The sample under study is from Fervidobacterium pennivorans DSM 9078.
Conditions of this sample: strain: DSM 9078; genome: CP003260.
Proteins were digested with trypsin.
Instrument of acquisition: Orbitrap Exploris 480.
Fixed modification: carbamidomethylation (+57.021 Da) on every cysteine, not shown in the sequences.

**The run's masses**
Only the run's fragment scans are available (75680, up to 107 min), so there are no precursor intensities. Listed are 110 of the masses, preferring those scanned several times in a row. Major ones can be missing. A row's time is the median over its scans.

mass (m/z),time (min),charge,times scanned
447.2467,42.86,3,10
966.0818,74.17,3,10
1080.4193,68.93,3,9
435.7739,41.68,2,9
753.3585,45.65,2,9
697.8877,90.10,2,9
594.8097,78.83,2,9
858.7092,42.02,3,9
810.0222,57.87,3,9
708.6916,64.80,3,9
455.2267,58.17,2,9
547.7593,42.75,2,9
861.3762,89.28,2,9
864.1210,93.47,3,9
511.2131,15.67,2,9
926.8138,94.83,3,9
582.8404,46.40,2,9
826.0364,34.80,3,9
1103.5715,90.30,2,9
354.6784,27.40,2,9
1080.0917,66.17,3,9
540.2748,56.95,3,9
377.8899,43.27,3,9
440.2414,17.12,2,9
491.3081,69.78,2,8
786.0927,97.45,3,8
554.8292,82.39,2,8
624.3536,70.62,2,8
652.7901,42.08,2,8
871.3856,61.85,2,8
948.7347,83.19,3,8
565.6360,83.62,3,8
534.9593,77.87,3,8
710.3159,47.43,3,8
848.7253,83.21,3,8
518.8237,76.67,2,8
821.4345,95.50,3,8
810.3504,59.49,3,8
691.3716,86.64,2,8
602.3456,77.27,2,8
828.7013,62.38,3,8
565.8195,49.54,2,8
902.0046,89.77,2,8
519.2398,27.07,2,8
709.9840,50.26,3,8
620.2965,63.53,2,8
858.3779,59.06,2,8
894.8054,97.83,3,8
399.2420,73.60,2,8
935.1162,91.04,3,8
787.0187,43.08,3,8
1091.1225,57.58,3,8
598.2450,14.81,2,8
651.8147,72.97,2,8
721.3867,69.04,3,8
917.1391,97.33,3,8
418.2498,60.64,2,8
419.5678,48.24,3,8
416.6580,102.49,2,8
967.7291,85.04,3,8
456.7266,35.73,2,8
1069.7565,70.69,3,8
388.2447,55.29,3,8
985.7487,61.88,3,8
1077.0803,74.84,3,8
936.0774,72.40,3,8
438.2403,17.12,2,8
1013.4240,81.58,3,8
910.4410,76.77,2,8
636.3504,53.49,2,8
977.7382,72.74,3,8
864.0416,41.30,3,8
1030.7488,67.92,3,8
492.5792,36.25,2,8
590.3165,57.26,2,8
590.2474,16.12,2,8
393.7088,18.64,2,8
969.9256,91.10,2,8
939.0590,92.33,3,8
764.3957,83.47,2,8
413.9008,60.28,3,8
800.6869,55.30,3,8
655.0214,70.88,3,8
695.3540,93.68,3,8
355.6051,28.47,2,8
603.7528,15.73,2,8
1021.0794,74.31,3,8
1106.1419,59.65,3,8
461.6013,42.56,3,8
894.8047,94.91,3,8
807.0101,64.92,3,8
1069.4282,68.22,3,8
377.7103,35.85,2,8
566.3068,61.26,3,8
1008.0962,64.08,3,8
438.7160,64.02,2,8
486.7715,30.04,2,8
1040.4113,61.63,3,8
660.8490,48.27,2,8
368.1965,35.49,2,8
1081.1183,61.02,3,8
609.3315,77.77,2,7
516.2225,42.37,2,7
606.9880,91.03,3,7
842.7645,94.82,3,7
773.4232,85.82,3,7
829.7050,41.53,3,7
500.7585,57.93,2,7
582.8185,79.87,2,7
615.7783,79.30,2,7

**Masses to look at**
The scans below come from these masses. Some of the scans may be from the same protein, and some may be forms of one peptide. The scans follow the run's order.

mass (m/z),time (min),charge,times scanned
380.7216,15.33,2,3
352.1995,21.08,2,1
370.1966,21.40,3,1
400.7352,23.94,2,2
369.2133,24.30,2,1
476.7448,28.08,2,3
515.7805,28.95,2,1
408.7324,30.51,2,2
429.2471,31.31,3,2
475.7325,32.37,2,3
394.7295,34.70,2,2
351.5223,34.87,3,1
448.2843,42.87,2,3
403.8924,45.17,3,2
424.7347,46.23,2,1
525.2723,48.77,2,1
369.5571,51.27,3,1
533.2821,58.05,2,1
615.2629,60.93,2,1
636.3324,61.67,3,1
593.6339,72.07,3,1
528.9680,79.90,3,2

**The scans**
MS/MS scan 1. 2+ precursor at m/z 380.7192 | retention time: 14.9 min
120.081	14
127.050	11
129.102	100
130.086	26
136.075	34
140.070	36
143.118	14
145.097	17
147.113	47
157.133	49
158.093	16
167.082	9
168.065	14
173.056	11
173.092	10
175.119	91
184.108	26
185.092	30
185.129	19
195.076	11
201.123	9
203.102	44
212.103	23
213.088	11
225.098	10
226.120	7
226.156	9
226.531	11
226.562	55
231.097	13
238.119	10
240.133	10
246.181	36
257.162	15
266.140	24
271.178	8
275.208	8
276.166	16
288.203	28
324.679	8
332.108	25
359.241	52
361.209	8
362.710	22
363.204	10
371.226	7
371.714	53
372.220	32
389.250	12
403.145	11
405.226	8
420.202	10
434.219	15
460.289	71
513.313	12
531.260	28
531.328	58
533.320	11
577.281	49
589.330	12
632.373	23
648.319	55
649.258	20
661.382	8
Peak labels:
- 175.119: y1
- 288.203: y2
- 359.241: y3
- 460.289: y4
- 531.328: y5
- 632.373: y6
- 158.093: y1-NH3
- 271.178: y2-NH3
- 513.313: y5-H2O
- 257.162: y5-H2O++
- 212.103: b2-H2O
- 213.088: b2-NH3
- 371.714: prec-H2O++
Sequences that fit: {"QTATAIR": "very strong"}
Source protein: 1-acyl-sn-glycerol-3-phosphate acyltransferase (Ferpe_1315, H9UCZ9)

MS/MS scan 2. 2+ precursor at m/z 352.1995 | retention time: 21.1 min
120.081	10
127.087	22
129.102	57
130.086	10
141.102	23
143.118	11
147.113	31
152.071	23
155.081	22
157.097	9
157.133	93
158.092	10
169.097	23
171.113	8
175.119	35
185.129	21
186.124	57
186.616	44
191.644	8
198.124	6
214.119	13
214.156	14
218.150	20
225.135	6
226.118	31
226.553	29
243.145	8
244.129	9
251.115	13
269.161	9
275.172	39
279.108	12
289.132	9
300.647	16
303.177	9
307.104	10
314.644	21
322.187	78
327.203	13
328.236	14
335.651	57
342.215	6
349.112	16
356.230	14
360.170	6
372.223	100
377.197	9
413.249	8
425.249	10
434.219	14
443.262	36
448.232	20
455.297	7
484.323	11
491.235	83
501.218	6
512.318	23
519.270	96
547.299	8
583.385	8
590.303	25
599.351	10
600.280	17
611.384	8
Peak labels:
- 175.119: y1
- 377.197: y3
- 448.232: y4
- 519.270: y5
- 185.129: b2
- 327.203: b4
- 158.092: y1-NH3
- 289.132: y2-NH3
- 360.170: y3-NH3
- 157.133: a2
- 214.119: AAA internal
Sequences that fit: {"AIAAAMR": "strong"}
Source protein: Small ribosomal subunit protein uS3 (rpsC, H9UD91)

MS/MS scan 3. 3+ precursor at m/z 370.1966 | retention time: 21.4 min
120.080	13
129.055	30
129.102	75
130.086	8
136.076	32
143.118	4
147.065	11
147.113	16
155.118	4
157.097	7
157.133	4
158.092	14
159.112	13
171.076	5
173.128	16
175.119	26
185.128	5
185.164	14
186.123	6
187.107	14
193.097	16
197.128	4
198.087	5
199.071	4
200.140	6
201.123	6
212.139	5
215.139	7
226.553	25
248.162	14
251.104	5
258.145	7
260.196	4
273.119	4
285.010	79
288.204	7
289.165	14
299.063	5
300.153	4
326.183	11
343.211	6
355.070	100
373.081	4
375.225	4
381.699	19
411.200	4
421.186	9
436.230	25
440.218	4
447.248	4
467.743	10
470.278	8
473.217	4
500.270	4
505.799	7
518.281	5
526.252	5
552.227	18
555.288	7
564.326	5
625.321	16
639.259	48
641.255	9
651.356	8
Peak labels:
- 175.119: y1
- 289.165: y2
- 436.230: y3
- 564.326: y4
- 651.356: y5
- 326.183: y5++
- 447.248: y7++
- 467.743: b8++
- 158.092: y1-NH3
- 381.699: y6-H2O++
- 198.087: b2-H2O
- 199.071: b2-NH3
- 440.218: b4-H2O
- 120.080: Imm-F
Sequences that fit: {"QSLESKFNR": "very strong"}
Source protein: Small ribosomal subunit protein uS3 (rpsC, H9UD91)

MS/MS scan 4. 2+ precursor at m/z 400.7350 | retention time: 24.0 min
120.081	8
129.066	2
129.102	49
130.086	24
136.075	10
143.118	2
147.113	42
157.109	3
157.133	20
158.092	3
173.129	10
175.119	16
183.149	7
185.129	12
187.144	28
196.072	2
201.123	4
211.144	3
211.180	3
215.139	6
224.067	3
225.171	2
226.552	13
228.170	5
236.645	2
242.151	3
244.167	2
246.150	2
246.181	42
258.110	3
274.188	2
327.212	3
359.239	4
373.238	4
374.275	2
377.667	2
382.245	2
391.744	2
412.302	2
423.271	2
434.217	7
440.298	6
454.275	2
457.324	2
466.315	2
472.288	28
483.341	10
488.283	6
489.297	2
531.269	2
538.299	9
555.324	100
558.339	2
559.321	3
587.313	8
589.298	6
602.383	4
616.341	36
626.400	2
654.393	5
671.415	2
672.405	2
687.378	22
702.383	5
Peak labels:
- 175.119: y1
- 359.239: y3
- 488.283: y4
- 559.321: y5
- 616.341: y6
- 687.378: y7
- 185.129: b2
- 242.151: b3
- 157.109: y1-H2O
- 158.092: y1-NH3
- 157.133: a2
- 258.110: GAE internal
Sequences that fit: {"LAGAEIAR": "very strong"}
Source protein: Small ribosomal subunit protein uS3 (rpsC, H9UD91)

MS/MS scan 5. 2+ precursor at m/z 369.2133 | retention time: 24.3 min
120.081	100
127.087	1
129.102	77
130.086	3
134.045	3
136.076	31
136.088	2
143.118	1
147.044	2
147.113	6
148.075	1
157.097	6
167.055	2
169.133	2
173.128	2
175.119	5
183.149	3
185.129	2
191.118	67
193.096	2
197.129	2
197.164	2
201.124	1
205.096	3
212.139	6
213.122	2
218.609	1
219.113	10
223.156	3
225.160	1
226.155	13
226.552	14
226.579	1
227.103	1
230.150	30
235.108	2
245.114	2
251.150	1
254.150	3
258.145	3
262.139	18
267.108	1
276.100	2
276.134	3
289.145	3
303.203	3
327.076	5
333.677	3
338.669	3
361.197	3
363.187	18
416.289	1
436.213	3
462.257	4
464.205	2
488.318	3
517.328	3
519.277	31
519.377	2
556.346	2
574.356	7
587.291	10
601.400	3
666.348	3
Peak labels:
- 147.113: y1
- 303.203: y3
- 416.289: y4
- 517.328: y5
- 574.356: y6
- 129.102: y1-H2O
- 130.086: y1-NH3
- 556.346: y6-H2O
- 193.096: a2
- 136.076: Imm-Y
Sequences that fit: {"YGTIGVK": "strong"}
Source protein: Small ribosomal subunit protein uS3 (rpsC, H9UD91)

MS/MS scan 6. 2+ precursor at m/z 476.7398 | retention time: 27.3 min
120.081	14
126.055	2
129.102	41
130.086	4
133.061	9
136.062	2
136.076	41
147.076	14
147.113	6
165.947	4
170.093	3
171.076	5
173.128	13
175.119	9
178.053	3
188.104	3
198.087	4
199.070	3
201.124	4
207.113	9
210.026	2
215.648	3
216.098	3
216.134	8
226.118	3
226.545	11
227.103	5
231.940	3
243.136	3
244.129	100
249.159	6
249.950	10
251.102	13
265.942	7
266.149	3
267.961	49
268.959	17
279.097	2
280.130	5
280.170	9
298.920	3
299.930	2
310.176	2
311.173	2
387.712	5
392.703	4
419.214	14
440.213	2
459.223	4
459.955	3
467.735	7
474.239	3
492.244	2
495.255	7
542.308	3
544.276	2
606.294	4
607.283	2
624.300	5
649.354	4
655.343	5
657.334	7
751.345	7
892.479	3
Relative to scan 3, the neutral mass is about 156.10 Da lighter. Shifted by that mass: that scan's y2 to 133.061 (y1 here), y3 to 280.130 (y2 here), y5 to 495.255 (y4 here).
Peak labels:
- 133.061: y1
- 280.130: y2
- 495.255: y4
- 624.300: y5
- 216.098: b2
- 606.294: y5-H2O
- 198.087: b2-H2O
- 199.070: b2-NH3
- 311.173: b3-H2O
- 440.213: b4-H2O
- 655.343: b6-H2O
- 188.104: a2
- 467.735: prec-H2O++
- 120.081: Imm-F
Sequences that fit: {"QSLESKFN": "strong"}
Source protein: Small ribosomal subunit protein uS3 (rpsC, H9UD91)

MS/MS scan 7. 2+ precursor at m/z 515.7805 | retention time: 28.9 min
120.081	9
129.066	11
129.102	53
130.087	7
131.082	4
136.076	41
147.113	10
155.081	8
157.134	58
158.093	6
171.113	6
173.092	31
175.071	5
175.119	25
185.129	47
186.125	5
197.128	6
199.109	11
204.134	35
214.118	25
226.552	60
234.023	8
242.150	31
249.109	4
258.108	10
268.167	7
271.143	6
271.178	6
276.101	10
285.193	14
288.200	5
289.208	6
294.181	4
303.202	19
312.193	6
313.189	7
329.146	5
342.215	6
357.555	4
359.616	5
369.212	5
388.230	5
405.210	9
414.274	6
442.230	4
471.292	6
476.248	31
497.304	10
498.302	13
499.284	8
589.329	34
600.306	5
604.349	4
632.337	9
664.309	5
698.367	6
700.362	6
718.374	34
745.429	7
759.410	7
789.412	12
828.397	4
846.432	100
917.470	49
Compared with scan 4, this peptide measures about 230.09 Da heavier. The peaks in common include that scan's b2 and b3. Shifted by that mass: that scan's y1 to 405.210 (y3 here), y3 to 589.329 (y5 here), y4 to 718.374 (y6 here), y5 to 789.412 (y7 here), y6 to 846.432 (y8 here).
Peak labels:
- 249.109: y2
- 405.210: y3
- 476.248: y4
- 589.329: y5
- 718.374: y6
- 789.412: y7
- 846.432: y8
- 917.470: y9
- 185.129: b2
- 242.150: b3
- 313.189: b4
- 442.230: b5
- 700.362: y6-H2O
- 157.134: a2
- 285.193: a4
- 129.066: AG internal
- 258.108: GAE internal
- 329.146: AGAE internal
Sequences that fit: {"LAGAEIARTE": "very strong"}
Source protein: Small ribosomal subunit protein uS3 (rpsC, H9UD91)

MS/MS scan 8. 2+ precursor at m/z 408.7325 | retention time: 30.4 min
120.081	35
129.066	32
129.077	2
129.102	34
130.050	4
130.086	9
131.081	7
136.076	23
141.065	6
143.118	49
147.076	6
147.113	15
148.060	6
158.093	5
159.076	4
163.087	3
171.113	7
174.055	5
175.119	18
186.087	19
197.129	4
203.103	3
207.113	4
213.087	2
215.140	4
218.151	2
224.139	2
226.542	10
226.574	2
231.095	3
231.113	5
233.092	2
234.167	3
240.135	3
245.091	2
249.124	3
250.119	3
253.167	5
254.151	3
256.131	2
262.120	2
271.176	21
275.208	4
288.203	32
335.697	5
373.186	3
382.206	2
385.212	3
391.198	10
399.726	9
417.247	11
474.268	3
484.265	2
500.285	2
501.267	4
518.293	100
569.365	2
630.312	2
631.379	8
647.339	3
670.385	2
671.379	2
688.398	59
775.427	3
Peak labels:
- 175.119: y1
- 288.203: y2
- 417.247: y3
- 518.293: y4
- 631.379: y5
- 688.398: y6
- 129.066: b2
- 186.087: b3
- 271.176: y2-NH3
- 500.285: y4-H2O
- 501.267: y4-NH3
- 670.385: y6-H2O
- 335.697: y6-H2O++
- 382.206: b5-H2O
- 158.093: a3
- 399.726: prec-H2O++
- 143.118: GI-CO internal
- 171.113: GI internal
- 197.129: IT-H2O internal
- 215.140: IT internal
Sequences that fit: {"GAGITELR": "very strong"}
Source protein: Small ribosomal subunit protein uS3 (rpsC, H9UD91)

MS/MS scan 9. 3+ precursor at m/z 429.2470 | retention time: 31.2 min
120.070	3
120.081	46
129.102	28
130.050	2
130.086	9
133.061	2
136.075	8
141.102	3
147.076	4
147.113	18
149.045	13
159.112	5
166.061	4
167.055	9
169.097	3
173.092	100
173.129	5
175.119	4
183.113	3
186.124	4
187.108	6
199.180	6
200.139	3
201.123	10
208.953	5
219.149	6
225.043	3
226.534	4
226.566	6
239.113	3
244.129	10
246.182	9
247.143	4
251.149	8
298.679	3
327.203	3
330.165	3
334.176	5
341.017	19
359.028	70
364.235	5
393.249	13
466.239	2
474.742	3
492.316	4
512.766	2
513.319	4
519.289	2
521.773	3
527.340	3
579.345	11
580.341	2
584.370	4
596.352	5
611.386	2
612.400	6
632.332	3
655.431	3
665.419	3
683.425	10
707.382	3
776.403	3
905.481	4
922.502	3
Peak labels:
- 147.113: y1
- 246.182: y2
- 393.249: y3
- 492.316: y4
- 579.345: y5
- 922.502: y9
- 364.235: b3
- 707.382: b7
- 129.102: y1-H2O
- 130.086: y1-NH3
- 905.481: y9-NH3
- 521.773: y10-NH3++
- 776.403: b8-H2O
- 199.180: a2
- 334.176: SVF internal
- 120.081: Imm-F
Sequences that fit: {"IIHTGGQSVFVK": "very strong"}
Source protein: Type III pantothenate kinase (coaX, H9UDE0)

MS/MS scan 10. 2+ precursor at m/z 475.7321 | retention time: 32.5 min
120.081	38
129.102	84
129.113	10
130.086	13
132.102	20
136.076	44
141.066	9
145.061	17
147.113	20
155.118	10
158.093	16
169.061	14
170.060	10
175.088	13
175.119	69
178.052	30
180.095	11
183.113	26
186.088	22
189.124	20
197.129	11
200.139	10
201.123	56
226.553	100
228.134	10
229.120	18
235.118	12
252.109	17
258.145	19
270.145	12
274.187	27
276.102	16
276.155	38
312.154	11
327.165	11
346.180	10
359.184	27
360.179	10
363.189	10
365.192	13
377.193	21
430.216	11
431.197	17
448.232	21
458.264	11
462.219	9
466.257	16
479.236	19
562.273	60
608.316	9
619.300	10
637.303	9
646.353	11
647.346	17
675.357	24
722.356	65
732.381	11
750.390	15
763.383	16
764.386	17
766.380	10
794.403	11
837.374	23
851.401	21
Peak labels: none made
Sequences that fit: unknown

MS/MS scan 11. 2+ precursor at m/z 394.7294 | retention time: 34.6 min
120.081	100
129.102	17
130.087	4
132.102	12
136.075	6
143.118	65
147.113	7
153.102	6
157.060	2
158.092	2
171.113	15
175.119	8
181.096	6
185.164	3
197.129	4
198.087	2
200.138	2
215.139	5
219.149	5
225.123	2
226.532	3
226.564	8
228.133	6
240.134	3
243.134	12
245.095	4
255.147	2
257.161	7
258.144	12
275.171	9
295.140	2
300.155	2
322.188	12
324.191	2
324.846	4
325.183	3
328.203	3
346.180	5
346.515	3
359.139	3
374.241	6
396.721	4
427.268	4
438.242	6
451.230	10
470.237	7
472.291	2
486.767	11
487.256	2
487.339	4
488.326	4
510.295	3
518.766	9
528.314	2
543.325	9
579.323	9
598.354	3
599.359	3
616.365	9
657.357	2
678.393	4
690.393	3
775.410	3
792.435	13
Peak labels:
- 132.102: y1
- 257.161: b3
- 427.268: b5
- 528.314: b6
- 657.357: b7
- 243.134: y2-H2O
- 240.134: b3-NH3
Sequences that fit: {"KGAGITEL": "weak"}
Source protein: Small ribosomal subunit protein uS3 (rpsC, H9UD91), if the peptide is right

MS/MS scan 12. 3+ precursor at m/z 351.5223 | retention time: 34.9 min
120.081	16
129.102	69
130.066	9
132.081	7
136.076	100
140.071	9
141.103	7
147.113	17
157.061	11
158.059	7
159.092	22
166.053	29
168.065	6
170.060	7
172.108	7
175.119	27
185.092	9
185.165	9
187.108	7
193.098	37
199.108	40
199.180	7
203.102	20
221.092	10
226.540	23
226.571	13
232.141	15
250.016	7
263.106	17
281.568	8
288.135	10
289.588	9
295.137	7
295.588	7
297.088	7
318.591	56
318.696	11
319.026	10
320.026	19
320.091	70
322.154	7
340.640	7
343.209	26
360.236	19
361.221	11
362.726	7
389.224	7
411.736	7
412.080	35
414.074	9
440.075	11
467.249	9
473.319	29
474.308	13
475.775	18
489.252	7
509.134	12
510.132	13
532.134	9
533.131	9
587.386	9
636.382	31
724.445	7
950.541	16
Peak labels:
- 175.119: y1
- 232.141: y2
- 360.236: y3
- 473.319: y4
- 636.382: y5
- 318.696: y5++
- 411.736: y6++
- 343.209: y3-NH3
- 172.108: y3-NH3++
- 467.249: y7-H2O++
- 203.102: a2
- 136.076: Imm-Y
- 159.092: Imm-W
Sequences that fit: {"TEWYLKGR": "very strong"}
Source protein: Small ribosomal subunit protein uS3 (rpsC, H9UD91)

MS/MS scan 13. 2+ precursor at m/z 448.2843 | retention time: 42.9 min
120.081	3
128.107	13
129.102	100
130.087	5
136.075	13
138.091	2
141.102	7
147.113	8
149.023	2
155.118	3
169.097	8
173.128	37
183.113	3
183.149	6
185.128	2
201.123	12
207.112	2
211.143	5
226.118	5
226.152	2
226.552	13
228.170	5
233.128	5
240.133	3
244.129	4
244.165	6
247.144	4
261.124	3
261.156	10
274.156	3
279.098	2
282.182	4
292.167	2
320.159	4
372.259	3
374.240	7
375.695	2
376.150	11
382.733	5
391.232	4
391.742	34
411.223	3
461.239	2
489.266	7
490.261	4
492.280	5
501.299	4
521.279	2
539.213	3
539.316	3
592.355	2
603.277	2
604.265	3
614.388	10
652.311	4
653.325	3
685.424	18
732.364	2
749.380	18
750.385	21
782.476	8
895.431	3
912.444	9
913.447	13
Peak labels:
- 147.113: y1
- 244.165: y2
- 685.424: y6
- 782.476: y7
- 391.742: y7++
- 211.143: b2
- 129.102: y1-H2O
- 130.087: y1-NH3
- 382.733: y7-H2O++
- 183.149: a2
Sequences that fit: {"LPLSLQPK": "very weak"}
Source protein: Sigma-54-dependent transcriptional regulator (ENL60_01235, A0A832MVT0), if the peptide is right
Likely also present: VTVKYPYDLNK (3+, m/z 447.25): b2 201.123, y2 261.156, y3 374.240, y4 489.266, y6 749.380, y7 912.444

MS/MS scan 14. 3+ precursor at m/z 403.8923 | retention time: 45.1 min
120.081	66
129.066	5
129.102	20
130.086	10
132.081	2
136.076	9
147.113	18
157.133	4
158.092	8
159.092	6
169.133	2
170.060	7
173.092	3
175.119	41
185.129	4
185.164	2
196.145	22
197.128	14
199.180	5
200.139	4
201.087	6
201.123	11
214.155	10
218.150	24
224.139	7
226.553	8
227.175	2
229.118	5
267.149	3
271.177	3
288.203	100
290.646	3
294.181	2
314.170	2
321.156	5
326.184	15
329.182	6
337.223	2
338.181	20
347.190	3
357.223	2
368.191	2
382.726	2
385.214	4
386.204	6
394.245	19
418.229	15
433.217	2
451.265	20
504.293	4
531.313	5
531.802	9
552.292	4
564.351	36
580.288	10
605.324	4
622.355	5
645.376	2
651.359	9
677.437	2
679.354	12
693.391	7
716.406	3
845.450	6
Peak labels:
- 147.113: y1
- 218.150: y2
- 347.190: y3
- 418.229: y4
- 531.313: y5
- 531.802: y9++
- 580.288: b4
- 290.646: b4++
- 679.354: b5
- 129.102: y1-H2O
- 130.086: y1-NH3
- 200.139: y2-H2O
- 201.123: y2-NH3
- 329.182: y3-H2O
- 267.149: a2
- 552.292: a4
- 651.359: a5
- 314.170: IAE internal
- 433.217: FRE internal
- 120.081: Imm-F
Sequences that fit: {"FFREVIAEAK": "very strong"}
Source protein: Protein translocase subunit SecE (secE, H9UCM9)

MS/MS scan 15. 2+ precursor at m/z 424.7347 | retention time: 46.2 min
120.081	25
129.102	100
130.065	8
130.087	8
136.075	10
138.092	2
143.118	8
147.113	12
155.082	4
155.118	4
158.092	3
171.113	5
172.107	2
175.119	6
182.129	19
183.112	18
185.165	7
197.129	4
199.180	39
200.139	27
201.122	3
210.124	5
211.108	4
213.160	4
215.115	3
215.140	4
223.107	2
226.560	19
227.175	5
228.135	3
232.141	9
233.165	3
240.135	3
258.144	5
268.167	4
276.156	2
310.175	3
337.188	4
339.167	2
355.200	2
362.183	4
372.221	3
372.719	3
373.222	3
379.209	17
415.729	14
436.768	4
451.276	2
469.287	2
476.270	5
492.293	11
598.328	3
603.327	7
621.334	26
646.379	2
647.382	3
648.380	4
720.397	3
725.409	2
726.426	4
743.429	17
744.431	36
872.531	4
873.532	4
Peak labels:
- 175.119: y1
- 232.141: y2
- 379.209: y3
- 492.293: y4
- 621.334: y5
- 720.397: y6
- 228.135: b2
- 158.092: y1-NH3
- 215.115: y2-NH3
- 362.183: y3-NH3
- 603.327: y5-H2O
- 210.124: b2-H2O
- 211.108: b2-NH3
- 339.167: b3-H2O
- 200.139: a2
- 415.729: prec-H2O++
- 120.081: Imm-F
Sequences that fit: {"QVEIFGR": "very strong"}
Source protein: 1-acyl-sn-glycerol-3-phosphate acyltransferase (Ferpe_1315, H9UCZ9)

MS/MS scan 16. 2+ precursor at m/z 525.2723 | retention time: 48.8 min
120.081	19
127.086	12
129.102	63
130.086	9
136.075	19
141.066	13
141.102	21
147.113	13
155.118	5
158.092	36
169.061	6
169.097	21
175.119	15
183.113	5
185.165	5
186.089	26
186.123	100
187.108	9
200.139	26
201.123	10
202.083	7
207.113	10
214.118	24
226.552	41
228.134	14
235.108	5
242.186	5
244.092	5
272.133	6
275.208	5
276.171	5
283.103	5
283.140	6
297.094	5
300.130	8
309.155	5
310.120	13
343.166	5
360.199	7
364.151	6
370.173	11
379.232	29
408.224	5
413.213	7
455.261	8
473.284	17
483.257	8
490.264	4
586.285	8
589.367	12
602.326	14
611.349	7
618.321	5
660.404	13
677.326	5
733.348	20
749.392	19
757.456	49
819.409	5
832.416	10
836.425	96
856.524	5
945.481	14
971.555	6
Peak labels:
- 175.119: y1
- 360.199: y3
- 473.284: y4
- 602.326: y5
- 749.392: y6
- 836.425: y7
- 214.118: b2
- 158.092: y1-NH3
- 272.133: y2-NH3
- 283.140: b3-H2O
- 186.123: a2
- 364.151: SFE internal
- 120.081: Imm-F
Sequences that fit: {"NVSFELANR": "very strong"}
Source protein: Uncharacterized protein (Ferpe_0255, H9UA58)

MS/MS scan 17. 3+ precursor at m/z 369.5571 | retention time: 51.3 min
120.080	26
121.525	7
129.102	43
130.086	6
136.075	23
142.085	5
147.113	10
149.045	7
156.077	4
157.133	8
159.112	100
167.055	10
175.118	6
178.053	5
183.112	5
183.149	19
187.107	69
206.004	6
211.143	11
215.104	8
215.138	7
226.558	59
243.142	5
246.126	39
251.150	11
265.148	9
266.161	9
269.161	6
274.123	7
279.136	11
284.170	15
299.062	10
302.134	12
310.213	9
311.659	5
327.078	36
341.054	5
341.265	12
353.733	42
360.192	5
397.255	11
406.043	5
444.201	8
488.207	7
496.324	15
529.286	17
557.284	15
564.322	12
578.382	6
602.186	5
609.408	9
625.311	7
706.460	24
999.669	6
Peak labels:
- 147.113: y1
- 284.170: y2
- 397.255: y3
- 496.324: y4
- 609.408: y5
- 706.460: y6
- 353.733: y6++
- 187.107: b2
- 302.134: b3
- 129.102: y1-H2O
- 130.086: y1-NH3
- 266.161: y2-H2O
- 159.112: a2
- 310.213: VPL internal
Sequences that fit: {"SVDVPLVLHK": "very strong"}
Source protein: Uncharacterized protein (Ferpe_0255, H9UA58)

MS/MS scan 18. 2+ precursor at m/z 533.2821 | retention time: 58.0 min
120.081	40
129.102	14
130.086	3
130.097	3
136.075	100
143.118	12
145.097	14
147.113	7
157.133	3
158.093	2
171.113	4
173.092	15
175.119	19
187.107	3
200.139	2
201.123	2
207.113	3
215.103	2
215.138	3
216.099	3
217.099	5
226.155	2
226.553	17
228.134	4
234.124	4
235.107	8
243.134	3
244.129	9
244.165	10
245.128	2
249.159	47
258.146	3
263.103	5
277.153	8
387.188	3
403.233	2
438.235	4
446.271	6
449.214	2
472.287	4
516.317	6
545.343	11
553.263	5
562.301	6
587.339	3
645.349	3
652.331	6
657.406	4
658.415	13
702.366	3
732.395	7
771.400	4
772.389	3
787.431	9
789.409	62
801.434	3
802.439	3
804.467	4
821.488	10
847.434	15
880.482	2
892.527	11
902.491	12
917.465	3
Peak labels:
- 175.119: y1
- 403.233: y3
- 516.317: y4
- 645.349: y5
- 732.395: y6
- 789.409: y7
- 902.491: y8
- 277.153: b2
- 158.093: y1-NH3
- 771.400: y7-H2O
- 772.389: y7-NH3
- 249.159: a2
- 143.118: LG-CO internal
- 171.113: LG internal
- 215.138: EL-CO internal
- 243.134: EL internal
- 258.146: LGS internal
- 387.188: LGSE internal
- 136.075: Imm-Y
Sequences that fit: {"YLGSELIDR": "very strong"}
Source protein: 1-acyl-sn-glycerol-3-phosphate acyltransferase (Ferpe_1315, H9UCZ9)
Likely also present: TAAYIVAISR (2+, m/z 532.81): b2 173.092, b3 244.129, y4 446.271, y5 545.343, y7 821.488, y8 892.527

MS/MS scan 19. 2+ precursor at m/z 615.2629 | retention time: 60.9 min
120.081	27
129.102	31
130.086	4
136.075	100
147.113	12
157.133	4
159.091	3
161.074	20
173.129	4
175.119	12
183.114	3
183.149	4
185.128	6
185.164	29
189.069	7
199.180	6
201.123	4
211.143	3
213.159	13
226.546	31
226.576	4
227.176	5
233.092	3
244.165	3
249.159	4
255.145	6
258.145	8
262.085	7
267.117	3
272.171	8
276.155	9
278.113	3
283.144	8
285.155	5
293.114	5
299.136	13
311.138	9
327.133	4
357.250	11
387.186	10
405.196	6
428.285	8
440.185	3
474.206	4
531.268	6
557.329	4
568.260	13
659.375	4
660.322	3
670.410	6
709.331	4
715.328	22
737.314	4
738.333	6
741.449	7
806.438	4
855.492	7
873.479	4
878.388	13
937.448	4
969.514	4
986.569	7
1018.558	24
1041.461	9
Peak labels:
- 147.113: y1
- 276.155: y2
- 405.196: y3
- 568.260: y4
- 715.328: y5
- 878.388: y6
- 1041.461: y7
- 189.069: b2
- 129.102: y1-H2O
- 130.086: y1-NH3
- 258.145: y2-H2O
- 387.186: y3-H2O
- 161.074: a2
- 283.144: YF-CO internal
- 293.114: YE internal
- 299.136: YY-CO internal
- 311.138: YF internal
- 327.133: YY internal
- 120.081: Imm-F
- 136.075: Imm-Y
Sequences that fit: {"GMYYFYEEK": "very strong"}
Source protein: Type III pantothenate kinase (coaX, H9UDE0)

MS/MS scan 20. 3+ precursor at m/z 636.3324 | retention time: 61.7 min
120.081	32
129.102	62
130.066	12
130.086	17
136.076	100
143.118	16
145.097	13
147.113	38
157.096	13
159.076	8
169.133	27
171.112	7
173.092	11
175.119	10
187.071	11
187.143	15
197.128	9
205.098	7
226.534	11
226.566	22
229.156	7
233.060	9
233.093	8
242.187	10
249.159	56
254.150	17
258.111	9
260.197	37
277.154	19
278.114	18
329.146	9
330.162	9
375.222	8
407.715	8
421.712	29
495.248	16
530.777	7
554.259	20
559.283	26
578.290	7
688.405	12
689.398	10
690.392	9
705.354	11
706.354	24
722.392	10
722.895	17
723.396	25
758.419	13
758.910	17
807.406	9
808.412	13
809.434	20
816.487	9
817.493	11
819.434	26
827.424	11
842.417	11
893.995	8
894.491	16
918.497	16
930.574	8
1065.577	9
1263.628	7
Peak labels:
- 175.119: y1
- 559.283: y5
- 706.354: y6
- 819.434: y7
- 918.497: y8
- 1065.577: y9
- 242.187: b2
- 705.354: b6
- 842.417: b7
- 421.712: b7++
- 495.248: b8++
- 723.396: b12++
- 807.406: b14-H2O++
- 120.081: Imm-F
- 136.076: Imm-Y
Sequences that fit: {"KLNEGYHFVIFPEGTR": "weak", "KLNEGYHFVLFPEGTR": "weak"}
Source protein: 1-acyl-sn-glycerol-3-phosphate acyltransferase (Ferpe_1315, H9UCZ9)

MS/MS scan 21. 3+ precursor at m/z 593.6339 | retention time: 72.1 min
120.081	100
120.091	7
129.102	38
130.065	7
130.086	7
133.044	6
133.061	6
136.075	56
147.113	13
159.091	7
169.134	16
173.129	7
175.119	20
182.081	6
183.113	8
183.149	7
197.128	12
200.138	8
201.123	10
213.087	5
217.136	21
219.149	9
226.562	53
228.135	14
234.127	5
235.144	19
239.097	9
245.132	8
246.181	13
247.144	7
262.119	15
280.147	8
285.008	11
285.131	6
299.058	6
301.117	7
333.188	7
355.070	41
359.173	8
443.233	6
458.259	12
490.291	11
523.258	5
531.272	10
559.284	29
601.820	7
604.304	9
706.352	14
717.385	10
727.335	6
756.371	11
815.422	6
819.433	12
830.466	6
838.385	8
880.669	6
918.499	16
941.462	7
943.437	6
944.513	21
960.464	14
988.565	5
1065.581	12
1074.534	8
Peak labels:
- 175.119: y1
- 333.188: y3
- 559.284: y5
- 280.147: y5++
- 706.352: y6
- 819.433: y7
- 918.499: y8
- 1065.581: y9
- 601.820: y10++
- 228.135: b2
- 960.464: b8
- 943.437: b8-NH3
- 200.138: a2
- 301.117: NEG internal
- 120.081: Imm-F
- 136.075: Imm-Y
Sequences that fit: {"LNEGYHFVIFPEGTR": "weak", "LNEGYHFVLFPEGTR": "weak"}
Source protein: 1-acyl-sn-glycerol-3-phosphate acyltransferase (Ferpe_1315, H9UCZ9)

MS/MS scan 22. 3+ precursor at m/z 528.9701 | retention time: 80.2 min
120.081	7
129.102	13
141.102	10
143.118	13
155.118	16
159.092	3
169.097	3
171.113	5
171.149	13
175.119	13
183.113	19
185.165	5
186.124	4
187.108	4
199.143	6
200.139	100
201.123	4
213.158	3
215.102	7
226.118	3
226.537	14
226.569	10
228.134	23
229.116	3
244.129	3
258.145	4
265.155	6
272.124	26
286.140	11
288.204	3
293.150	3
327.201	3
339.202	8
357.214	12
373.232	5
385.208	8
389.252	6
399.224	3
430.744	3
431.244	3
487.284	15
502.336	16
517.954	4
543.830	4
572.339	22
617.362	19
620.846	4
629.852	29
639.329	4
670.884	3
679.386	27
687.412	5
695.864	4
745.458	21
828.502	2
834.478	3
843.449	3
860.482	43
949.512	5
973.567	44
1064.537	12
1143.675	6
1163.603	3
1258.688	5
Peak labels:
- 175.119: y1
- 288.204: y2
- 389.252: y3
- 502.336: y4
- 617.362: y5
- 745.458: y6
- 373.232: y6++
- 860.482: y7
- 430.744: y7++
- 973.567: y8
- 487.284: y8++
- 543.830: y9++
- 1143.675: y10
- 572.339: y10++
- 1258.688: y11
- 629.852: y11++
- 679.386: y12++
- 228.134: b2
- 327.201: b3
- 186.124: y3-H2O++
- 843.449: y7-NH3
- 620.846: y11-H2O++
- 670.884: y12-NH3++
- 200.139: a2
- 143.118: GI-CO internal
- 171.113: GI internal
- 185.165: IV-CO internal
- 187.108: VD-CO internal
- 201.123: ID-CO internal
- 213.158: IV internal
- 215.102: VD internal
- 229.116: ID internal
- 244.129: DK internal
- 272.124: VDG internal
- 286.140: DGI internal
- 357.214: IDK internal
- 385.208: IVDG internal
- 399.224: DGII internal
- 431.244: y7++ isotope
Sequences that fit: {"NIVDGIIDKDLTLR": "very strong"}
Source protein: Type III pantothenate kinase (coaX, H9UDE0)

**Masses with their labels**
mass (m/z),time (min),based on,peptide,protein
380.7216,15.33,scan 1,QTATAIR,1-acyl-sn-glycerol-3-phosphate acyltransferase (H9UCZ9)
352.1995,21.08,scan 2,AIAAAMR,rpsC
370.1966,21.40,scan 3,QSLESKFNR,rpsC
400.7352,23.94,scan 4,LAGAEIAR,rpsC
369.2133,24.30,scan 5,YGTIGVK,rpsC
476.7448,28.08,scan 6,QSLESKFN,rpsC
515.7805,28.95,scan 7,LAGAEIARTE,rpsC
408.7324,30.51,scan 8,GAGITELR,rpsC
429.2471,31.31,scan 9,IIHTGGQSVFVK,coaX
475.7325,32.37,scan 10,no label,-
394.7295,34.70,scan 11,KGAGITEL (uncertain),"rpsC, if the peptide is right"
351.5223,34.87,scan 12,TEWYLKGR,rpsC
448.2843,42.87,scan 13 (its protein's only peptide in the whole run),LPLSLQPK (only a guess),"Sigma-54-dependent transcriptional regulator (A0A832MVT0), if the peptide is right (rests on one peptide)"
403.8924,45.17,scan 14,FFREVIAEAK,secE
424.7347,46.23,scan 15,QVEIFGR,1-acyl-sn-glycerol-3-phosphate acyltransferase (H9UCZ9)
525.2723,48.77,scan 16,NVSFELANR,Uncharacterized protein (H9UA58)
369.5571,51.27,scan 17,SVDVPLVLHK,Uncharacterized protein (H9UA58)
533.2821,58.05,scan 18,YLGSELIDR,1-acyl-sn-glycerol-3-phosphate acyltransferase (H9UCZ9)
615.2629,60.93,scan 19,GMYYFYEEK,coaX
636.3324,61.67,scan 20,KLNEGYHFVIFPEGTR (I or L uncertain),1-acyl-sn-glycerol-3-phosphate acyltransferase (H9UCZ9)
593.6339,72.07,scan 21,LNEGYHFVIFPEGTR (I or L uncertain),1-acyl-sn-glycerol-3-phosphate acyltransferase (H9UCZ9)
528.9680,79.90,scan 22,NIVDGIIDKDLTLR,coaX

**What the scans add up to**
- Scans 1, 15, 18, 20 and 21: 5 peptides of 1-acyl-sn-glycerol-3-phosphate acyltransferase (Ferpe_1315, H9UCZ9). These scans cover residues 61-67, 132-140, 145-151 and 156-171 of its 264 residues.
- Scans 2, 3, 4, 5, 6, 7, 8 and 12: 8 peptides of Small ribosomal subunit protein uS3 (rpsC, H9UD91). These scans cover residues 81-97, 137-143, 157-172 and 193-199 of its 209 residues. Scan 11 may belong here too.
- Scans 9, 19 and 22: 3 peptides of Type III pantothenate kinase (coaX, H9UDE0). These scans cover residues 212-246 of its 255 residues.
- Scans 16 and 17: 2 peptides of Uncharacterized protein (Ferpe_0255, H9UA58). These scans cover residues 207-216 and 241-249 of its 453 residues.